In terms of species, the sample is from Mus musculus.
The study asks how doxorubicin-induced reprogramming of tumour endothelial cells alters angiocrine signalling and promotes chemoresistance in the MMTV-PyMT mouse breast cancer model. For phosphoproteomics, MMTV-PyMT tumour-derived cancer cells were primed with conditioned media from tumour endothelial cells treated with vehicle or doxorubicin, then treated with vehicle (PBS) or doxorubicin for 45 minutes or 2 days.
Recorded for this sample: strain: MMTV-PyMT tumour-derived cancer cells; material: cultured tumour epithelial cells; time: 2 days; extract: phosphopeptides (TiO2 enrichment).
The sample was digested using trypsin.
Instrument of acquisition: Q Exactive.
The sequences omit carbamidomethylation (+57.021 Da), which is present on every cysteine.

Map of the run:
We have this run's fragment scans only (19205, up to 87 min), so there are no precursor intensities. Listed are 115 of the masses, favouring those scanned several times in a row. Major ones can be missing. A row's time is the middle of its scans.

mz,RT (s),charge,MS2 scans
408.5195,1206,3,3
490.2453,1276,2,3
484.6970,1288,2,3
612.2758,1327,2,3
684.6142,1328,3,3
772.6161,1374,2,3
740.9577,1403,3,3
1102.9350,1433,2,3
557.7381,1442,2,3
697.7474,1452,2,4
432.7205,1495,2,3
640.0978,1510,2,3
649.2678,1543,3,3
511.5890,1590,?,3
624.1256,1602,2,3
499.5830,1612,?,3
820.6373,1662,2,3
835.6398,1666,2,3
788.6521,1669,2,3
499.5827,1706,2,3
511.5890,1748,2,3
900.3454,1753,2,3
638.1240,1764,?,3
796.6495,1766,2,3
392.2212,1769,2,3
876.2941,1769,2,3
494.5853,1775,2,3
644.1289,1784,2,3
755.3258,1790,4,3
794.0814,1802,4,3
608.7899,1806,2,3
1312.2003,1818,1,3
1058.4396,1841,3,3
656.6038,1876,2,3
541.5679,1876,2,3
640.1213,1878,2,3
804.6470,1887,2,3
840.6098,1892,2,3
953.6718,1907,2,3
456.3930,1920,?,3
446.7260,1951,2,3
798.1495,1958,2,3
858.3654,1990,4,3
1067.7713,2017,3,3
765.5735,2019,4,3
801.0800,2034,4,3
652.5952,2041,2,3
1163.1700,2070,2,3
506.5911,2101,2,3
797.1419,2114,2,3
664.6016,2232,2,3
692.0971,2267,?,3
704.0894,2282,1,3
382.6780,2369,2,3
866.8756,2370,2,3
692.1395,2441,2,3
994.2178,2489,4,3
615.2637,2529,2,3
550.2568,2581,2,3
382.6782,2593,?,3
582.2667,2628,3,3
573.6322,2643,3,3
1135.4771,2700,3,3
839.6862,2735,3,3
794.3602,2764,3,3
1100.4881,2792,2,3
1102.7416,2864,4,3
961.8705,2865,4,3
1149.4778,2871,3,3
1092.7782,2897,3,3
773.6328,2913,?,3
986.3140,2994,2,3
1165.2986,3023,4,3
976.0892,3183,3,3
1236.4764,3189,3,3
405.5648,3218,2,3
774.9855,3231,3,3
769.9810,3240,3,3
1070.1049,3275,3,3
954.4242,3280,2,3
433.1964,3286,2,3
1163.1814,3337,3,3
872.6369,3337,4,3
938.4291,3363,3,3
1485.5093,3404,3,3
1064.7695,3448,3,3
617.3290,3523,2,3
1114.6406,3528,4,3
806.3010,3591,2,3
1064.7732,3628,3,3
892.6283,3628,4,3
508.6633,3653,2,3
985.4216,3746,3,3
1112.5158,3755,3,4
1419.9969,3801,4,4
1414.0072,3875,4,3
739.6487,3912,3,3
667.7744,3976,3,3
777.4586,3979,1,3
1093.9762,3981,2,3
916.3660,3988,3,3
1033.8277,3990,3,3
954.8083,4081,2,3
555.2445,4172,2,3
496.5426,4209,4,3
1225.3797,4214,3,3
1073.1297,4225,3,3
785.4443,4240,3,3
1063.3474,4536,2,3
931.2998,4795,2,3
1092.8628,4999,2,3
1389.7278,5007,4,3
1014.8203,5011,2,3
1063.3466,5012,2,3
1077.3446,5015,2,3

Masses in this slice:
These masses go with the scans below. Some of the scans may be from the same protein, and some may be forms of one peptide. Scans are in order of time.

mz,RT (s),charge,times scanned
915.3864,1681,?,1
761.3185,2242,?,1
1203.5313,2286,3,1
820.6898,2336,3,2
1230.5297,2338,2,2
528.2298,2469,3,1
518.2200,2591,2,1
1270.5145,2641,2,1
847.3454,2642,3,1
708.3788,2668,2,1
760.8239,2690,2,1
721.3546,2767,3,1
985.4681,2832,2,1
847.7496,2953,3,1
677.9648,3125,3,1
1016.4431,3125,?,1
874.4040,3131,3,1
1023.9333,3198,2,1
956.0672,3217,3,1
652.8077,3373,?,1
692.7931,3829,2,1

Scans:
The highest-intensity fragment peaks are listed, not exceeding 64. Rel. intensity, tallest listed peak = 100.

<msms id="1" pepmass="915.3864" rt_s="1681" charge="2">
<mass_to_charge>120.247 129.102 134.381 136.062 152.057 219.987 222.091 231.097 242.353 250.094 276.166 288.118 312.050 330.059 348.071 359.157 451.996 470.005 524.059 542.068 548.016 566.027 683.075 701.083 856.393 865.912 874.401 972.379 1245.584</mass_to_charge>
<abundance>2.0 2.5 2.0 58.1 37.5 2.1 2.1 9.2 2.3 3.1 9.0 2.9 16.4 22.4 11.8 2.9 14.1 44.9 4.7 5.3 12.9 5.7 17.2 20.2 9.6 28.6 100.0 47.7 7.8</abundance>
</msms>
Fragment assignments: 231.097 b2; 276.166 y2; 288.118 b3; 359.157 b4; 874.401 y9-98; 972.379 y9; 1245.584 y13-98
First choice: TEGAQGSQVPGSSSNS[Phospho]TR - 30%; TEGAQGSQVPGSSS[Phospho]NSTR - 20%; TEGAQGSQVPGSS[Phospho]SNSTR - 20%; TEGAQGSQVPGS[Phospho]SSNSTR - 15%
Source protein: Inactive tyrosine-protein kinase PEAK1 (Peak1, Q69Z38)

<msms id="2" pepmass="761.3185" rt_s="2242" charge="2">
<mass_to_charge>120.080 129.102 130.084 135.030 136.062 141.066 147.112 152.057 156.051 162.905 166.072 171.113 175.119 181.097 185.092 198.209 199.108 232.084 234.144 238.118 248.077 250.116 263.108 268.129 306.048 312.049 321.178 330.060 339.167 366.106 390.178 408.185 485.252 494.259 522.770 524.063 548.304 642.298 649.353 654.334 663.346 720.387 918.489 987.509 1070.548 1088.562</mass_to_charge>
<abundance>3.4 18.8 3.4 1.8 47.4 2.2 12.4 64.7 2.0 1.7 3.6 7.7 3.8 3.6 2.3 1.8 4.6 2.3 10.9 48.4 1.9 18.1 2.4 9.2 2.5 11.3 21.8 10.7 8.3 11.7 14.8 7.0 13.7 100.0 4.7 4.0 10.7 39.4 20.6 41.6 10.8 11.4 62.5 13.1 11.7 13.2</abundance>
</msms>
Fragment assignments: 129.102 y1-18; 130.084 y1-17; 141.066 b2-98; 147.112 y1; 171.113 PT-28 internal; 181.097 PT-18 internal; 199.108 PT internal; 234.144 y2; 238.118 b3-98; 321.178 y3; 339.167 b4-98; 366.106 PTS[Phospho] internal; 494.259 y10-98^2; 548.304 y5; 642.298 y12^2; 649.353 y6; 720.387 y7; 918.489 y9; 987.509 y10-98; 1088.562 y11-98
First choice: S[Phospho]APTS[Phospho]PTATNISSK - 99%
Source protein: Inactive tyrosine-protein kinase PEAK1 (Peak1, Q69Z38)

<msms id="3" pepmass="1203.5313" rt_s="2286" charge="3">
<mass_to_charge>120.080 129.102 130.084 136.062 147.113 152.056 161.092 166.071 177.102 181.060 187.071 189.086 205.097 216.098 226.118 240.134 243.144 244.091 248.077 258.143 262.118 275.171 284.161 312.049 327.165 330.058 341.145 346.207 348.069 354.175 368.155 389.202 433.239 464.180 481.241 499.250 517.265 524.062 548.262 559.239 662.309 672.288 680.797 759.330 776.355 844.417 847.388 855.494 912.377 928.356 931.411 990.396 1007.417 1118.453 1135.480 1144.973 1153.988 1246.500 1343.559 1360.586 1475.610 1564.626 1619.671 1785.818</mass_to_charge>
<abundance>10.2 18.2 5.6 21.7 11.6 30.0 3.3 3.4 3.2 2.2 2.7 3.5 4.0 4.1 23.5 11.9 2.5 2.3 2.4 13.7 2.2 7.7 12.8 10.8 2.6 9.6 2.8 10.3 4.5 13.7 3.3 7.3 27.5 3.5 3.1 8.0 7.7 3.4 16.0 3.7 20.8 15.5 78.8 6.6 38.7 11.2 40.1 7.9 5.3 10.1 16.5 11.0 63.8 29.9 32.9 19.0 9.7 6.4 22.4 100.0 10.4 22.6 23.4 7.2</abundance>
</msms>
Fragment assignments: 120.080 imm. F; 129.102 y1-18; 130.084 y1-17; 147.113 y1; 161.092 a2; 177.102 GF-28 internal; 187.071 EG internal; 189.086 b2; 205.097 GF internal; 216.098 SQ internal; 226.118 PQ internal; 244.091 GDA internal; 258.143 y2-17; 262.118 GFG internal; 275.171 y2; 284.161 b3-18; 341.145 DPQ internal; 346.207 y3; 354.175 PQQ internal; 389.202 b4; 433.239 y4; 499.250 b5-18; 517.265 b5; 548.262 y5; 559.239 y10-18^2; 662.309 y6; 672.288 y12-17^2; 680.797 y12^2; 759.330 y7-17; 776.355 y7; 847.388 y8; 855.494 b8; 912.377 y17^2; 990.396 y9-17; 1007.417 y9; 1118.453 y10-17; 1135.480 y10; 1246.500 y11-17; 1343.559 y12-17; 1360.586 y12; 1475.610 y13; 1619.671 y15; 1785.818 b17
First choice: TSLSQKPLNNNSEGDAEGFGSDPQQCANNDSAQK - 99%
Source protein: Inactive tyrosine-protein kinase PEAK1 (Peak1, Q69Z38)

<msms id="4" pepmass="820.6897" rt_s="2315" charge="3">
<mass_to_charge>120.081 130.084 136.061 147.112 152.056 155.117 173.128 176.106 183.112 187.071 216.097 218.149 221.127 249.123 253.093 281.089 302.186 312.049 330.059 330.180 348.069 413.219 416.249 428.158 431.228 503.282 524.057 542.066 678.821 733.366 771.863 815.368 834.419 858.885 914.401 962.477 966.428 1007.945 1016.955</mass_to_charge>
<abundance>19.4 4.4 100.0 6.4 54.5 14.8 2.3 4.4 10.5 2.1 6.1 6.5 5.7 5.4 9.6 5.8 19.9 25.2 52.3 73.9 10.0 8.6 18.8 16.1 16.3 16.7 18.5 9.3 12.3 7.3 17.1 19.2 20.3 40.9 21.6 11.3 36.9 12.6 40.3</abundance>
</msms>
Fragment assignments: 120.081 imm. F; 130.084 y1-17; 147.112 y1; 183.112 b2-98; 187.071 GE internal; 216.097 SQ internal; 218.149 y2; 221.127 FT-28 internal; 249.123 FT internal; 253.093 a2; 281.089 b2; 330.180 b3-98; 416.249 y4; 428.158 b3; 431.228 b4-98; 503.282 y5; 678.821 y13^2; 733.366 y7; 815.368 y16^2; 834.419 y8; 858.885 y17^2; 914.401 y18-17^2; 962.477 y9; 966.428 y19^2; 1007.945 y20-18^2; 1016.955 y20^2
First choice: S[Phospho]LFTSQSSGEGEAHQTTESPTAK - 99%
Source protein: Inactive tyrosine-protein kinase PEAK1 (Peak1, Q69Z38)

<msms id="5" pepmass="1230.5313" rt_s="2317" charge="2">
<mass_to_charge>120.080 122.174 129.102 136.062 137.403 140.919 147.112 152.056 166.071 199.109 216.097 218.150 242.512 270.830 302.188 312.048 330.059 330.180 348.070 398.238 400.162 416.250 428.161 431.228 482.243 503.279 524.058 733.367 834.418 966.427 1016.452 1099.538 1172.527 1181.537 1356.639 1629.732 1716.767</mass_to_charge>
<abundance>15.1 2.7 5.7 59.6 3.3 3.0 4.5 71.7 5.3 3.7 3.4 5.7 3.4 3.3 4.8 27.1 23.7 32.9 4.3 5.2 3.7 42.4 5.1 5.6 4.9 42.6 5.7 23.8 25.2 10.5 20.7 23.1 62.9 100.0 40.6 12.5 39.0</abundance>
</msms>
The same neutral mass as scan 4, at another charge and at about the same time. The peaks in common include that scan's b3, y1, y2, y4, y5, y7, y8 and y19^2.
Fragment assignments: 120.080 imm. F; 129.102 y1-18; 147.112 y1; 199.109 PT internal; 216.097 SQ internal; 218.150 y2; 330.180 b3-98; 398.238 y4-18; 400.162 a3; 416.250 y4; 428.161 b3; 431.228 b4-98; 503.279 y5; 733.367 y7; 834.418 y8; 966.427 y19^2; 1099.538 y10; 1181.537 precursor-98^2; 1356.639 y13; 1629.732 y16; 1716.767 y17
First choice: S[Phospho]LFTSQSSGEGEAHQTTESPTAK - 90%; SLFT[Phospho]SQSSGEGEAHQTTESPTAK - 5%
Source protein: Inactive tyrosine-protein kinase PEAK1 (Peak1, Q69Z38)

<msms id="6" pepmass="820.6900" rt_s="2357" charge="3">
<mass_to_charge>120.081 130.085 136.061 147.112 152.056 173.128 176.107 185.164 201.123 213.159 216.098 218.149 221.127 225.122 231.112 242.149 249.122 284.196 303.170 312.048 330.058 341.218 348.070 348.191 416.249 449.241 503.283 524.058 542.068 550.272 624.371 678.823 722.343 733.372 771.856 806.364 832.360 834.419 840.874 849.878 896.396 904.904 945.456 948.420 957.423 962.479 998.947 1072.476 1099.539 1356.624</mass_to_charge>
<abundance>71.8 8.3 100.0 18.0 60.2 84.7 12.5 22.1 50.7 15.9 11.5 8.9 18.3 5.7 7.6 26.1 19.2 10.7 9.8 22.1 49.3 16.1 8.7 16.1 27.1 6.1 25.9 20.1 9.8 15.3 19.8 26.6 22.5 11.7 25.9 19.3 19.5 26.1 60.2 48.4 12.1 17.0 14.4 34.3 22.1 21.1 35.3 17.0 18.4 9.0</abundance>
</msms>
The same neutral mass as scan 5, in a different charge state. A modification may sit on another residue here, which would move the fragments between the two sites. Recurring here: scan 5's y1, y2, y4, y5, y7, y8 and y10.
Fragment assignments: 120.081 imm. F; 130.085 y1-17; 147.112 y1; 173.128 a2; 201.123 b2; 216.098 SQ internal; 218.149 y2; 221.127 FT-28 internal; 231.112 FT-18 internal; 249.122 FT internal; 348.191 b3; 416.249 y4; 449.241 b4; 503.283 y5; 550.272 y10^2; 678.823 y13^2; 733.372 y7; 771.856 y15^2; 806.364 y16-98^2; 834.419 y8; 849.878 y17-98^2; 945.456 y9-17; 957.423 y19-98^2; 962.479 y9; 1099.539 y10
First choice: SLFTSQSS[Phospho]GEGEAHQTTESPTAK - 90%; SLFTSQS[Phospho]SGEGEAHQTTESPTAK - 10%
Source protein: Inactive tyrosine-protein kinase PEAK1 (Peak1, Q69Z38)

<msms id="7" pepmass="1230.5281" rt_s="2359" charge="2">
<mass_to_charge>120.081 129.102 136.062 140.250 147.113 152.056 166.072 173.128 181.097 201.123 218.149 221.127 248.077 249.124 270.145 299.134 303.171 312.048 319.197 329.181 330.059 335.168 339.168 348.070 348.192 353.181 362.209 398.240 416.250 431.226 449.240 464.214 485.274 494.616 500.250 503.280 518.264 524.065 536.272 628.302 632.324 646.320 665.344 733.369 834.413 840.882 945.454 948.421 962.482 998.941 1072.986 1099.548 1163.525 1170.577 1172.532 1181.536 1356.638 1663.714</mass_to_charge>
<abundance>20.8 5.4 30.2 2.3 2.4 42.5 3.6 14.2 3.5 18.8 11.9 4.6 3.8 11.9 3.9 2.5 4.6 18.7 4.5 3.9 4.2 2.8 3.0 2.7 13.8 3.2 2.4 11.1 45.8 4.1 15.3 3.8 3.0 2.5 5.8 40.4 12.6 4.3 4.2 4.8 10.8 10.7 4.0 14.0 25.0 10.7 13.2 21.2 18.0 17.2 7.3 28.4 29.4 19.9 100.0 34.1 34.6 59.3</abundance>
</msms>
Fragment assignments: 120.081 imm. F; 129.102 y1-18; 147.113 y1; 173.128 a2; 201.123 b2; 218.149 y2; 221.127 FT-28 internal; 249.124 FT internal; 270.145 PTA internal; 319.197 y3; 348.192 b3; 362.209 LFT internal; 398.240 y4-18; 416.250 y4; 431.226 b4-18; 449.240 b4; 464.214 FTSQ internal; 485.274 y5-18; 503.280 y5; 518.264 b5-18; 536.272 b5; 632.324 y6; 646.320 b6-18; 733.369 y7; 834.413 y8; 945.454 y9-17; 962.482 y9; 1072.986 b21-98^2; 1099.548 y10; 1170.577 y11; 1181.536 precursor-98^2; 1356.638 y13
First choice: SLFTSQS[Phospho]SGEGEAHQTTESPTAK - 50%; SLFTSQSS[Phospho]GEGEAHQTTESPTAK - 50%
Source protein: Inactive tyrosine-protein kinase PEAK1 (Peak1, Q69Z38)

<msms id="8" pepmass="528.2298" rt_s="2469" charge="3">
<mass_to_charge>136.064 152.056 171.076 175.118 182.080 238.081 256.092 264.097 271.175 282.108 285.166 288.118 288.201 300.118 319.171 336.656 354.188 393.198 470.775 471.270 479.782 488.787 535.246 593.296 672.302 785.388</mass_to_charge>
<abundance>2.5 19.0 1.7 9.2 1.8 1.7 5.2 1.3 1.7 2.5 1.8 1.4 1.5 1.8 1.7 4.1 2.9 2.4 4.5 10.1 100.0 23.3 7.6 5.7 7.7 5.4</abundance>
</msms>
Fragment assignments: 171.076 b2-98; 175.118 y1; 288.118 AES internal; 300.118 b3-98; 319.171 y3; 336.656 y6^2; 393.198 y7^2; 535.246 y5; 593.296 y11^2; 672.302 y6; 785.388 y7
First choice: S[Phospho]TEAESILHSEGSR - 70%; ST[Phospho]EAESILHSEGSR - 30%
Source protein: Inactive tyrosine-protein kinase PEAK1 (Peak1, Q69Z38)

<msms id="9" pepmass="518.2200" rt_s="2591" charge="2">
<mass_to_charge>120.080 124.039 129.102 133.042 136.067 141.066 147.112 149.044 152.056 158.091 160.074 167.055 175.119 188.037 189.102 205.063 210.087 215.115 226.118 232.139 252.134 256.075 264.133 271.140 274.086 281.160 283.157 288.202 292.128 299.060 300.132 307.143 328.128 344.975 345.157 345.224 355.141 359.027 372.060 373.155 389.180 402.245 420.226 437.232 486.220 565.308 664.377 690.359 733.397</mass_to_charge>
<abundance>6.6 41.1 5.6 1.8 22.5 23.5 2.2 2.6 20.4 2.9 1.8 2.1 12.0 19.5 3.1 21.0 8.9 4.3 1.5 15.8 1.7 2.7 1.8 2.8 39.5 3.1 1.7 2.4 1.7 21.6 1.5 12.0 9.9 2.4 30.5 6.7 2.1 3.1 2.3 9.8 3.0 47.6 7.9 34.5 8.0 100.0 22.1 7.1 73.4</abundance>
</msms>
Fragment assignments: 141.066 b2-64; 158.091 y1-17; 175.119 y1; 205.063 b2; 215.115 y2-17; 232.139 y2; 274.086 b3-98; 283.157 y5^2; 345.224 y3; 372.060 b3; 373.155 b4-98; 402.245 y4; 486.220 precursor-64^2; 565.308 y5; 664.377 y6; 733.397 y7-98
First choice: GM[Oxidation]S[Phospho]VYGLGR - 99%
Source protein: Calponin-3 (Cnn3, Q9DAW9)

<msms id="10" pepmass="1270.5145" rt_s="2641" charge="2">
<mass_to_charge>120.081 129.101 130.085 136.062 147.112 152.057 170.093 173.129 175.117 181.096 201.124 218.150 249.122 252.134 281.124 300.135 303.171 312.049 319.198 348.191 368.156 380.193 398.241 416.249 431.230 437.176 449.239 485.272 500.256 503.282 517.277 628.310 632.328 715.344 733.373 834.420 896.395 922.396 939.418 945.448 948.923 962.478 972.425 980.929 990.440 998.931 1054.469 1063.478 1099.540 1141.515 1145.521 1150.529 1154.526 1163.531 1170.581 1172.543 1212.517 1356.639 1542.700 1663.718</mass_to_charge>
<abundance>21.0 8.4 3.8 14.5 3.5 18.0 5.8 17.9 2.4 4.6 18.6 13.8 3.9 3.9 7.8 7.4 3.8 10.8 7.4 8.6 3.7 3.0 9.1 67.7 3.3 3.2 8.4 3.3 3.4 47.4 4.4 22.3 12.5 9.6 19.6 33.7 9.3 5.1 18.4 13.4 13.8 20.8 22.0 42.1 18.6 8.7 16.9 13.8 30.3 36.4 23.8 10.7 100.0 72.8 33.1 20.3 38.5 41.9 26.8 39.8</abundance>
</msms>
Fragment assignments: 120.081 imm. F; 129.101 y1-18; 130.085 y1-17; 147.112 y1; 173.129 a2; 201.124 b2; 218.150 y2; 249.122 FT internal; 319.198 y3; 348.191 b3; 398.241 y4-18; 416.249 y4; 431.230 b4-18; 449.239 b4; 485.272 y5-18; 503.282 y5; 632.328 y6; 733.373 y7; 834.420 y8; 945.448 y9-17; 962.478 y9; 1099.540 y10; 1170.581 y11; 1356.639 y13; 1542.700 y15
First choice: SLFTS[Phospho]QSS[Phospho]GEGEAHQTTESPTAK - 45%; SLFTS[Phospho]QS[Phospho]SGEGEAHQTTESPTAK - 30%; SLFTSQS[Phospho]S[Phospho]GEGEAHQTTESPTAK - 20%
Source protein: Inactive tyrosine-protein kinase PEAK1 (Peak1, Q69Z38)

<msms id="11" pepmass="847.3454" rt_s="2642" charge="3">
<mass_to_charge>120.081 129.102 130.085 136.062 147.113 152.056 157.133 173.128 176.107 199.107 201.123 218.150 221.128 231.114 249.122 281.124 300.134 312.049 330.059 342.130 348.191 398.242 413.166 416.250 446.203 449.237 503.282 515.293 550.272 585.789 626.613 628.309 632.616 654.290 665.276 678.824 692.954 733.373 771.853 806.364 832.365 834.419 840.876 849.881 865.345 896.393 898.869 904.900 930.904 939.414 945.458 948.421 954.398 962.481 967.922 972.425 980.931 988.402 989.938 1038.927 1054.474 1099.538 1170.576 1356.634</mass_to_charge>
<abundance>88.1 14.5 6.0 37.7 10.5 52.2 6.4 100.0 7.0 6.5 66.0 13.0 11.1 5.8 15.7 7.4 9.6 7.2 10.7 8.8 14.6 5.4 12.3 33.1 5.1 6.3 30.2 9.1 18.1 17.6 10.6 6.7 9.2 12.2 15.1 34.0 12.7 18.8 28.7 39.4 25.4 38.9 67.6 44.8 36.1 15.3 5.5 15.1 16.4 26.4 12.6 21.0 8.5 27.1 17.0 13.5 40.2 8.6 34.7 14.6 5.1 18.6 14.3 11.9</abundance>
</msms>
Relative to scan 6, the neutral mass is about 79.97 Da heavier. The peaks in common include that scan's y5, y7, y8, y9, y10, y10^2, y13^2 and y15^2.
Fragment assignments: 120.081 imm. F; 129.102 y1-18; 130.085 y1-17; 147.113 y1; 173.128 a2; 199.107 PT internal; 201.123 b2; 218.150 y2; 221.128 FT-28 internal; 231.114 FT-18 internal; 249.122 FT internal; 348.191 b3; 398.242 y4-18; 416.250 y4; 449.237 b4; 503.282 y5; 550.272 y10^2; 585.789 y11^2; 678.824 y13^2; 733.373 y7; 771.853 y15^2; 806.364 y16-98^2; 834.419 y8; 849.881 y17-98^2; 898.869 y17^2; 945.458 y9-17; 962.481 y9; 1099.538 y10; 1170.576 y11; 1356.634 y13
First choice: SLFTS[Phospho]QSS[Phospho]GEGEAHQTTESPTAK - 80%; SLFT[Phospho]SQSS[Phospho]GEGEAHQTTESPTAK - 10%; SLFTS[Phospho]QS[Phospho]SGEGEAHQTTESPTAK - 5%
Source protein: Inactive tyrosine-protein kinase PEAK1 (Peak1, Q69Z38)

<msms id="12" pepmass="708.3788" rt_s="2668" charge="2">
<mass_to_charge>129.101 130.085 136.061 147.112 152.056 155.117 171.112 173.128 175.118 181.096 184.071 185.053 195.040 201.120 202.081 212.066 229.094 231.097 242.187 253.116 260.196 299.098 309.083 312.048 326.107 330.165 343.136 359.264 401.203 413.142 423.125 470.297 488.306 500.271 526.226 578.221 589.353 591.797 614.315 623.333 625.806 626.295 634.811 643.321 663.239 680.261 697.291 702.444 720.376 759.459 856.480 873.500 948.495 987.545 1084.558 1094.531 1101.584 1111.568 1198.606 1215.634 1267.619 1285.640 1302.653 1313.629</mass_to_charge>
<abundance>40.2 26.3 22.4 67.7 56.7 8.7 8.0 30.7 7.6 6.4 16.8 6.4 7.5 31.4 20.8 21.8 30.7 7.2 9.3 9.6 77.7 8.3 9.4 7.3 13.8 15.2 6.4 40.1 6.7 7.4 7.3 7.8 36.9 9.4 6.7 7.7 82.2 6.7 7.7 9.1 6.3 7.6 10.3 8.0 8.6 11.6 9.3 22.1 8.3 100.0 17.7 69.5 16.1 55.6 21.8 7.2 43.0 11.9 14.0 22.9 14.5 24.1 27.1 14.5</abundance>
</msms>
Fragment assignments: 129.101 y1-18; 130.085 y1-17; 147.112 y1; 171.112 GL internal; 173.128 a2; 184.071 SN-18 internal; 201.120 b2; 202.081 SN internal; 229.094 NN internal; 231.097 TE internal; 242.187 y2-18; 260.196 y2; 330.165 TEV internal; 343.136 NNN internal; 359.264 y3; 401.203 GLTE internal; 470.297 y4-18; 488.306 y4; 526.226 b5-17; 589.353 y5; 643.321 y12-17^2; 697.291 b7-17; 702.444 y6; 759.459 y7; 856.480 y8-17; 873.500 y8; 987.545 y9; 1084.558 y10-17; 1101.584 y10; 1198.606 y11-17; 1215.634 y11; 1285.640 y12-17; 1302.653 y12
First choice: ISNNNNGLTEVLK - 99%
Source protein: Inactive tyrosine-protein kinase PEAK1 (Peak1, Q69Z38)

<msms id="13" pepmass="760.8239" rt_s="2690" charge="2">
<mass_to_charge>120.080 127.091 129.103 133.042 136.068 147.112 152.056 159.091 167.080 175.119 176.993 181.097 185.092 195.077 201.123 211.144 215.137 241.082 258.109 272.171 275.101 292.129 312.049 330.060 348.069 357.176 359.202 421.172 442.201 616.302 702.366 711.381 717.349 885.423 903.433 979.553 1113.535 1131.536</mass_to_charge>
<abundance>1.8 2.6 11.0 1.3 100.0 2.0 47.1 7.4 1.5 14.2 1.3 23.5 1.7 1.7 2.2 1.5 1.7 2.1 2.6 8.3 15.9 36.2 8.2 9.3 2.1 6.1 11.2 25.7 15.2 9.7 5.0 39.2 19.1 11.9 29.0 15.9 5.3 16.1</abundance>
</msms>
Fragment assignments: 159.091 imm. W; 175.119 y1; 272.171 y2; 275.101 b2-17; 292.129 b2; 357.176 QEV internal; 359.202 y3; 421.172 b3; 616.302 y6-98; 717.349 y7-98; 903.433 y8-98; 1131.536 y10-98
First choice: YQEVWTS[Phospho]STSPR - 50%; YQEVWTSS[Phospho]TSPR - 30%; YQEVWTSST[Phospho]SPR - 10%; YQEVWT[Phospho]SSTSPR - 5%
Source protein: Inactive tyrosine-protein kinase PEAK1 (Peak1, Q69Z38)

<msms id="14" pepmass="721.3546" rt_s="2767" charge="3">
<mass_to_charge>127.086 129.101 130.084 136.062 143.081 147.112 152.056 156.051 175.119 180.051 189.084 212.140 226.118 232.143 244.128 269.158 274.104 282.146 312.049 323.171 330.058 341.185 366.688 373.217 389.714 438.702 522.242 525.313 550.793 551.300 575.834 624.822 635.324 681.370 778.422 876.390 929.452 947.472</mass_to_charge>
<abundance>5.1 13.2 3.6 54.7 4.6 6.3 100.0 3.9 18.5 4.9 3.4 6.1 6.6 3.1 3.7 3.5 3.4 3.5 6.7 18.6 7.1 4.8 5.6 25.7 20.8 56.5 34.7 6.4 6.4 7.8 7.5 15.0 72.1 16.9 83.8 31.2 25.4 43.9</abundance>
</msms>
Fragment assignments: nothing assigned
First choice: none found

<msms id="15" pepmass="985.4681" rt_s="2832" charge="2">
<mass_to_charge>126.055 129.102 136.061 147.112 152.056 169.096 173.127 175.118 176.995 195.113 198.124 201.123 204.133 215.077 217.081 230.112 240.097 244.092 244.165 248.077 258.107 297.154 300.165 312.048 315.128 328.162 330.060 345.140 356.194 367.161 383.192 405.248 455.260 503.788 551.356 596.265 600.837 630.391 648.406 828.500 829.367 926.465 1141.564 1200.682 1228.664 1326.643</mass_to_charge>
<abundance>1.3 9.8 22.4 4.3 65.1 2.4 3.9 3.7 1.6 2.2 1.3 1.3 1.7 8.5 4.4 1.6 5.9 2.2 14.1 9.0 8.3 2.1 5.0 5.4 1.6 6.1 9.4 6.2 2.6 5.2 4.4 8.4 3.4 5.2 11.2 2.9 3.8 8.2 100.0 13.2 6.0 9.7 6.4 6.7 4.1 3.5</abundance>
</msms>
Fragment assignments: 129.102 y1-18; 147.112 y1; 195.113 PP internal; 217.081 b2; 230.112 QE-28 internal; 240.097 QE-18 internal; 244.092 DQ internal; 244.165 y2; 258.107 QE internal; 315.128 QEG internal; 345.140 b3; 356.194 GLNA internal; 405.248 PPPL internal; 551.356 y5; 648.406 y6; 828.500 y8-98; 829.367 b8; 926.465 y8; 1141.564 y10; 1228.664 y12-98; 1326.643 y12
First choice: TDQEGLNASQPT[Phospho]PPPLPK - 98%
Source protein: Inactive tyrosine-protein kinase PEAK1 (Peak1, Q69Z38)

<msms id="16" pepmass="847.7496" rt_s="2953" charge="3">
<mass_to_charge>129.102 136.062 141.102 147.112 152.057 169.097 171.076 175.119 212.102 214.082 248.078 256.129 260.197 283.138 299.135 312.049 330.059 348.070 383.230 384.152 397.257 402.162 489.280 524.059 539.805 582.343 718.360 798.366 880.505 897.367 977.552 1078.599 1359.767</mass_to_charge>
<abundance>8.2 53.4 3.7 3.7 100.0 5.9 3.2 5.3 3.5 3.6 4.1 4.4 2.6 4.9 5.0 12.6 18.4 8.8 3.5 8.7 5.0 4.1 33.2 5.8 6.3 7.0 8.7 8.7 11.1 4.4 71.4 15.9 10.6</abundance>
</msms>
Fragment assignments: 129.102 y1-18; 147.112 y1; 214.082 b3-18; 256.129 TPG internal; 260.197 y2; 283.138 PGQ internal; 299.135 PNS internal; 383.230 PALT internal; 397.257 y3; 402.162 b5-18; 489.280 y9^2; 539.805 y10^2; 582.343 y5; 880.505 y8; 977.552 y9; 1078.599 y10; 1359.767 y13
First choice: GSSSTPNSPVTS[Phospho]PALTPGQINAHLK - 35%; GSSSTPNS[Phospho]PVTSPALTPGQINAHLK - 30%; GSSST[Phospho]PNSPVTSPALTPGQINAHLK - 10%; GSSS[Phospho]TPNSPVTSPALTPGQINAHLK - 5%; anything else - 20%
Source protein: Inactive tyrosine-protein kinase PEAK1 (Peak1, Q69Z38), if the peptide is right

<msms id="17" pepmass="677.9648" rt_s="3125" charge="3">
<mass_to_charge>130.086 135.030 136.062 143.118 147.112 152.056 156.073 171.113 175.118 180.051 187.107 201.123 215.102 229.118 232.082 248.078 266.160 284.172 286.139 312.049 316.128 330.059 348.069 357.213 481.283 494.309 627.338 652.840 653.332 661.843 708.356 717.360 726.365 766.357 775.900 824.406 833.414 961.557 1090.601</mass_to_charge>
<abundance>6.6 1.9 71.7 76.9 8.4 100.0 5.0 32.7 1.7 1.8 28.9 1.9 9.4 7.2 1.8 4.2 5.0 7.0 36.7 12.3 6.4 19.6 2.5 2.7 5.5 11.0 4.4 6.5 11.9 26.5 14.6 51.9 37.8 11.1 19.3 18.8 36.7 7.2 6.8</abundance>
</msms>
Fragment assignments: 130.086 y1-17; 143.118 a2; 147.112 y1; 171.113 b2; 266.160 y2-18; 284.172 y2; 286.139 b3; 481.283 y8-98^2; 494.309 y4; 627.338 y10-98^2; 961.557 y8-98; 1090.601 y9-98
First choice: GLDVES[Phospho]YES[Phospho]LERPLHK - 95%
Source protein: Inactive tyrosine-protein kinase PEAK1 (Peak1, Q69Z38)

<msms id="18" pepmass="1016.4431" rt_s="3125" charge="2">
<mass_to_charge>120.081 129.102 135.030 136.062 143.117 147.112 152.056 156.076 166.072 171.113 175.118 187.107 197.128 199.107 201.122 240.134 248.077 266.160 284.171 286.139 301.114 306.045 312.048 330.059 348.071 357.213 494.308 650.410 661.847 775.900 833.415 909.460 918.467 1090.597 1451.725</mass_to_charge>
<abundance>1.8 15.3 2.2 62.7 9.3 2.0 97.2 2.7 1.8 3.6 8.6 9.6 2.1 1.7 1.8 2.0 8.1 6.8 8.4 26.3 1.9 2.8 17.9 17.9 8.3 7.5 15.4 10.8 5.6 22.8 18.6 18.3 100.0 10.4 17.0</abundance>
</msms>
Fragment assignments: 129.102 y1-18; 143.117 a2; 147.112 y1; 171.113 b2; 266.160 y2-18; 284.171 y2; 286.139 b3; 494.308 y4; 650.410 y5; 1090.597 y9-98
First choice: GLDVES[Phospho]YES[Phospho]LERPLHK - 50%; GLDVESY[Phospho]ES[Phospho]LERPLHK - 20%; GLDVES[Phospho]Y[Phospho]ESLERPLHK - 20%
Source protein: Inactive tyrosine-protein kinase PEAK1 (Peak1, Q69Z38)

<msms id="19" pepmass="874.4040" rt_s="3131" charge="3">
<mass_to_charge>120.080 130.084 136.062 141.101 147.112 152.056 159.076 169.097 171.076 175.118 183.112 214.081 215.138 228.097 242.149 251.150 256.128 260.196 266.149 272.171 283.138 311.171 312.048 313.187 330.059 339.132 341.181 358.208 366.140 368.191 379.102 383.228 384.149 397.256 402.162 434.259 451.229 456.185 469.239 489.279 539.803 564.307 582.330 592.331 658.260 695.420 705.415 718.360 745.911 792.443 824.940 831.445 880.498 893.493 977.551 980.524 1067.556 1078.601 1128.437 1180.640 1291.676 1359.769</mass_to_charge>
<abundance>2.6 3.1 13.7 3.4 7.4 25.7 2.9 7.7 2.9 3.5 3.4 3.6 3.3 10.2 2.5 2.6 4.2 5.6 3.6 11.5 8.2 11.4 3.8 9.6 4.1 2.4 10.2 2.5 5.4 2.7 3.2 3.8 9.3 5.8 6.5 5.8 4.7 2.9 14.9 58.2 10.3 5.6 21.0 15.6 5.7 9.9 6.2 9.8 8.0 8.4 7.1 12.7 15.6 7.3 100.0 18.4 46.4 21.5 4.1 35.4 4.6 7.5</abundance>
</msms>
Fragment assignments: 130.084 y1-17; 141.101 PA-28 internal; 147.112 y1; 169.097 PA internal; 214.081 b3-18; 215.138 LT internal; 242.149 QI internal; 251.150 HL internal; 256.128 TPG internal; 260.196 y2; 283.138 PGQ internal; 379.102 PNS[Phospho] internal; 383.228 PALT internal; 397.256 y3; 402.162 b5-18; 489.279 y9^2; 539.803 y10^2; 582.330 y5; 695.420 y6; 880.498 y8; 977.551 y9; 1078.601 y10; 1359.769 y13
First choice: GSSSTPNS[Phospho]PVTS[Phospho]PALTPGQINAHLK - 20%; GSSST[Phospho]PNSPVTS[Phospho]PALTPGQINAHLK - 20%; GSSS[Phospho]TPNSPVTS[Phospho]PALTPGQINAHLK - 10%; GSSST[Phospho]PNS[Phospho]PVTSPALTPGQINAHLK - 5%; anything else - 45%
Source protein: Inactive tyrosine-protein kinase PEAK1 (Peak1, Q69Z38), if the peptide is right

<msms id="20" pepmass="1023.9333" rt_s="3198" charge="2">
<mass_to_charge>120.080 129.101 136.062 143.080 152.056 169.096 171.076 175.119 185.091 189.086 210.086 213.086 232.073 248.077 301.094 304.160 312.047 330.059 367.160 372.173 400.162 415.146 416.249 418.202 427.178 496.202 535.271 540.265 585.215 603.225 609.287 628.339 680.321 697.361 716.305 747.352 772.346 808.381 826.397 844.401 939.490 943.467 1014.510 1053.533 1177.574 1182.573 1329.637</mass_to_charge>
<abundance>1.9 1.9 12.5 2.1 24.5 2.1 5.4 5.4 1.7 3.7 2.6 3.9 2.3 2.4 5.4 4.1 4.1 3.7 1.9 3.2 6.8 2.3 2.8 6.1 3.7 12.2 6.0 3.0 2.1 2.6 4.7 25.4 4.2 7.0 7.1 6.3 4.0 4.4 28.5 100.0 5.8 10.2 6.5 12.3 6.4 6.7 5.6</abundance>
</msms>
Fragment assignments: 129.101 y1-18; 185.091 PD-28 internal; 213.086 PD internal; 232.073 b2; 301.094 b3-98; 372.173 EEL internal; 400.162 b4-98; 496.202 PPDAD internal; 535.271 y5; 747.352 y7; 826.397 y8-18; 844.401 y8; 943.467 y9; 1014.510 y10; 1177.574 y11
First choice: ACS[Phospho]VEELYAVPPDADTTK with an M+1 precursor - 90%
Source protein: Inactive tyrosine-protein kinase PEAK1 (Peak1, Q69Z38)

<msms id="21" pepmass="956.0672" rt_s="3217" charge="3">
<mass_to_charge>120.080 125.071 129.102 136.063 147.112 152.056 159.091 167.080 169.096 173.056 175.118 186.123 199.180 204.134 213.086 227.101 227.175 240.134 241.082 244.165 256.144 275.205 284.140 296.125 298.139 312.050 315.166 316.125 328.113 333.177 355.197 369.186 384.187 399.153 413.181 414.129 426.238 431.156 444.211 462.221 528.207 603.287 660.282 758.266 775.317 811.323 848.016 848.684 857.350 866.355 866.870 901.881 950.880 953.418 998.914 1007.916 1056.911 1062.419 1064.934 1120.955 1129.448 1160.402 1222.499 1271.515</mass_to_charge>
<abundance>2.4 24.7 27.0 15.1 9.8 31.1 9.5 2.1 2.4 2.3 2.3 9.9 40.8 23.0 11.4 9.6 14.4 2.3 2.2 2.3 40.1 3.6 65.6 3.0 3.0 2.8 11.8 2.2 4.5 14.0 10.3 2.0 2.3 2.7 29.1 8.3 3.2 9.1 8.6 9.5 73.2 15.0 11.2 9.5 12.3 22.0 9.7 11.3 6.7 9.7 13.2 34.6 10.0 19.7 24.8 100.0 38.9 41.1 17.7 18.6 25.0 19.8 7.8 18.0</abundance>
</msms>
Fragment assignments: 129.102 y1-18; 147.112 y1; 159.091 imm. W; 169.096 AP internal; 173.056 DG internal; 186.123 y2-18; 199.180 a2; 204.134 y2; 213.086 DP internal; 227.101 PE internal; 227.175 b2; 256.144 PW-28 internal; 284.140 PW internal; 298.139 APE internal; 315.166 y3-18; 328.113 DPD internal; 333.177 y3; 355.197 PEK internal; 399.153 DPDA internal; 413.181 PWE internal; 426.238 APEK internal; 431.156 WED internal; 444.211 y4-18; 462.221 y4; 528.207 PWED internal; 660.282 y6-98; 758.266 y6; 775.317 y7-98; 866.355 y16-98^2; 901.881 y17-98^2; 950.880 y17^2; 1007.916 y19-98^2; 1056.911 y19^2; 1062.419 y10-98; 1129.448 b20-18^2; 1160.402 y10; 1271.515 y23-98^2
First choice: LLPWEDPDAPEKAEDGTEDS[Phospho]EEEGK - 90%
Source protein: Inactive tyrosine-protein kinase PEAK1 (Peak1, Q69Z38)

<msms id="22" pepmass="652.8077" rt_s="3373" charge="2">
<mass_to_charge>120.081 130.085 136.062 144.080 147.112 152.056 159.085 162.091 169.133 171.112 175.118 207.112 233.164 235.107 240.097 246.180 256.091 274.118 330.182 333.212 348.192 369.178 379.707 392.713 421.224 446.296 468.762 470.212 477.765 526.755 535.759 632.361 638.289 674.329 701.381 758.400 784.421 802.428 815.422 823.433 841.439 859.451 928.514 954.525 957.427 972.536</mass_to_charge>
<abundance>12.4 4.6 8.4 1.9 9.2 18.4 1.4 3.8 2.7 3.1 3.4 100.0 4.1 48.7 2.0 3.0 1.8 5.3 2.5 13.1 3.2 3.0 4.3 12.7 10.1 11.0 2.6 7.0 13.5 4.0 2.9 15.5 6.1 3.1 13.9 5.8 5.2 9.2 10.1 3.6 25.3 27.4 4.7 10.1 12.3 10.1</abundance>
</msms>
Fragment assignments: 120.081 imm. F; 130.085 y1-17; 147.112 y1; 171.112 LG internal; 207.112 a2; 235.107 b2; 246.180 y2; 330.182 b3-18; 333.212 y3; 348.192 b3; 446.296 y4; 470.212 y9-18^2; 526.755 y10-18^2; 535.759 y10^2; 632.361 y6; 701.381 y7-98; 802.428 y8-98; 859.451 y9-98; 957.427 y9; 972.536 y10-98
First choice: SFLGTS[Phospho]GELSVK - 95%
Source protein: Inactive tyrosine-protein kinase PEAK1 (Peak1, Q69Z38)

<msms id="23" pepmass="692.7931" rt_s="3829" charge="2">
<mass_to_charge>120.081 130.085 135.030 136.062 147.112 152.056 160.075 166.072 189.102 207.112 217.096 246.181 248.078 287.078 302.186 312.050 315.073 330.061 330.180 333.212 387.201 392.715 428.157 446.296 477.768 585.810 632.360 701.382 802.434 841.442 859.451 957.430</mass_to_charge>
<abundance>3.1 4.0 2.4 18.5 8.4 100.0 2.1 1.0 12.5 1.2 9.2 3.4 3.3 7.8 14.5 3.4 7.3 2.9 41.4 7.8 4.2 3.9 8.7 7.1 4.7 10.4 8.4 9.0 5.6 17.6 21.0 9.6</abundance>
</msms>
Relative to scan 22, the neutral mass is about 79.97 Da heavier. Recurring here: scan 22's y1, y2, y3, y4, y6 and y9. Shifted by that mass: that scan's b2 to 315.073, b3 to 428.157.
Fragment assignments: 120.081 imm. F; 130.085 y1-17; 147.112 y1; 217.096 b2-98; 246.181 y2; 287.078 a2; 315.073 b2; 330.180 b3-98; 333.212 y3; 387.201 b4-98; 428.157 b3; 446.296 y4; 632.360 y6; 701.382 y7-98; 802.434 y8-98; 859.451 y9-98; 957.430 y9
First choice: S[Phospho]FLGTS[Phospho]GELSVK - 90%; S[Phospho]FLGT[Phospho]SGELSVK - 5%
Source protein: Inactive tyrosine-protein kinase PEAK1 (Peak1, Q69Z38)

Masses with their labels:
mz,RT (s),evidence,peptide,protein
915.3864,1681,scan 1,TEGAQGSQVPGSSSNS[Phospho]TR (site uncertain),Peak1
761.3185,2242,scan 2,S[Phospho]APTS[Phospho]PTATNISSK,Peak1
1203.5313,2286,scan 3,TSLSQKPLNNNSEGDAEGFGSDPQQCANNDSAQK,Peak1
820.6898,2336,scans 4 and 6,S[Phospho]LFTSQSSGEGEAHQTTESPTAK,Peak1
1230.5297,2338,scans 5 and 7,S[Phospho]LFTSQSSGEGEAHQTTESPTAK (site uncertain),Peak1
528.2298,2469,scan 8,S[Phospho]TEAESILHSEGSR (site uncertain),Peak1
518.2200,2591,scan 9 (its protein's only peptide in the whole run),GM[Oxidation]S[Phospho]VYGLGR,Cnn3 (rests on one peptide)
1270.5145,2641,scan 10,SLFTS[Phospho]QSS[Phospho]GEGEAHQTTESPTAK (site uncertain),Peak1
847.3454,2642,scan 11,SLFTS[Phospho]QSS[Phospho]GEGEAHQTTESPTAK (site uncertain),Peak1
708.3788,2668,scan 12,ISNNNNGLTEVLK,Peak1
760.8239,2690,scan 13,YQEVWTS[Phospho]STSPR (site uncertain),Peak1
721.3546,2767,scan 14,unknown,-
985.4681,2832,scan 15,TDQEGLNASQPT[Phospho]PPPLPK,Peak1
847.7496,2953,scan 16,GSSSTPNSPVTS[Phospho]PALTPGQINAHLK (only a guess),"Peak1, if the peptide is right"
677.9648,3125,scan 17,GLDVES[Phospho]YES[Phospho]LERPLHK,Peak1
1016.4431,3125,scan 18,GLDVES[Phospho]YES[Phospho]LERPLHK (site uncertain),Peak1
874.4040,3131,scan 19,GSSSTPNS[Phospho]PVTS[Phospho]PALTPGQINAHLK (only a guess),"Peak1, if the peptide is right"
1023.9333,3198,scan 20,ACS[Phospho]VEELYAVPPDADTTK with an M+1 precursor,Peak1
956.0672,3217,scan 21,LLPWEDPDAPEKAEDGTEDS[Phospho]EEEGK,Peak1
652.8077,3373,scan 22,SFLGTS[Phospho]GELSVK,Peak1
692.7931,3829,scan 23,S[Phospho]FLGTS[Phospho]GELSVK (site uncertain),Peak1

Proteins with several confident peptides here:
- Scans 1, 2, 3, 4, 5, 6, 7, 8, 10, 11, 12, 13, 15, 17, 18, 20, 21, 22 and 23: 12 peptides of Inactive tyrosine-protein kinase PEAK1 (Peak1, Q69Z38). These scans cover residues 109-155, 528-539, 565-578, 640-651, 742-759, 789-806, 818-840, 901-914, 1130-1147, 1198-1213 and 1391-1415 of its 1735 residues. Scans 16 and 19 may belong here too.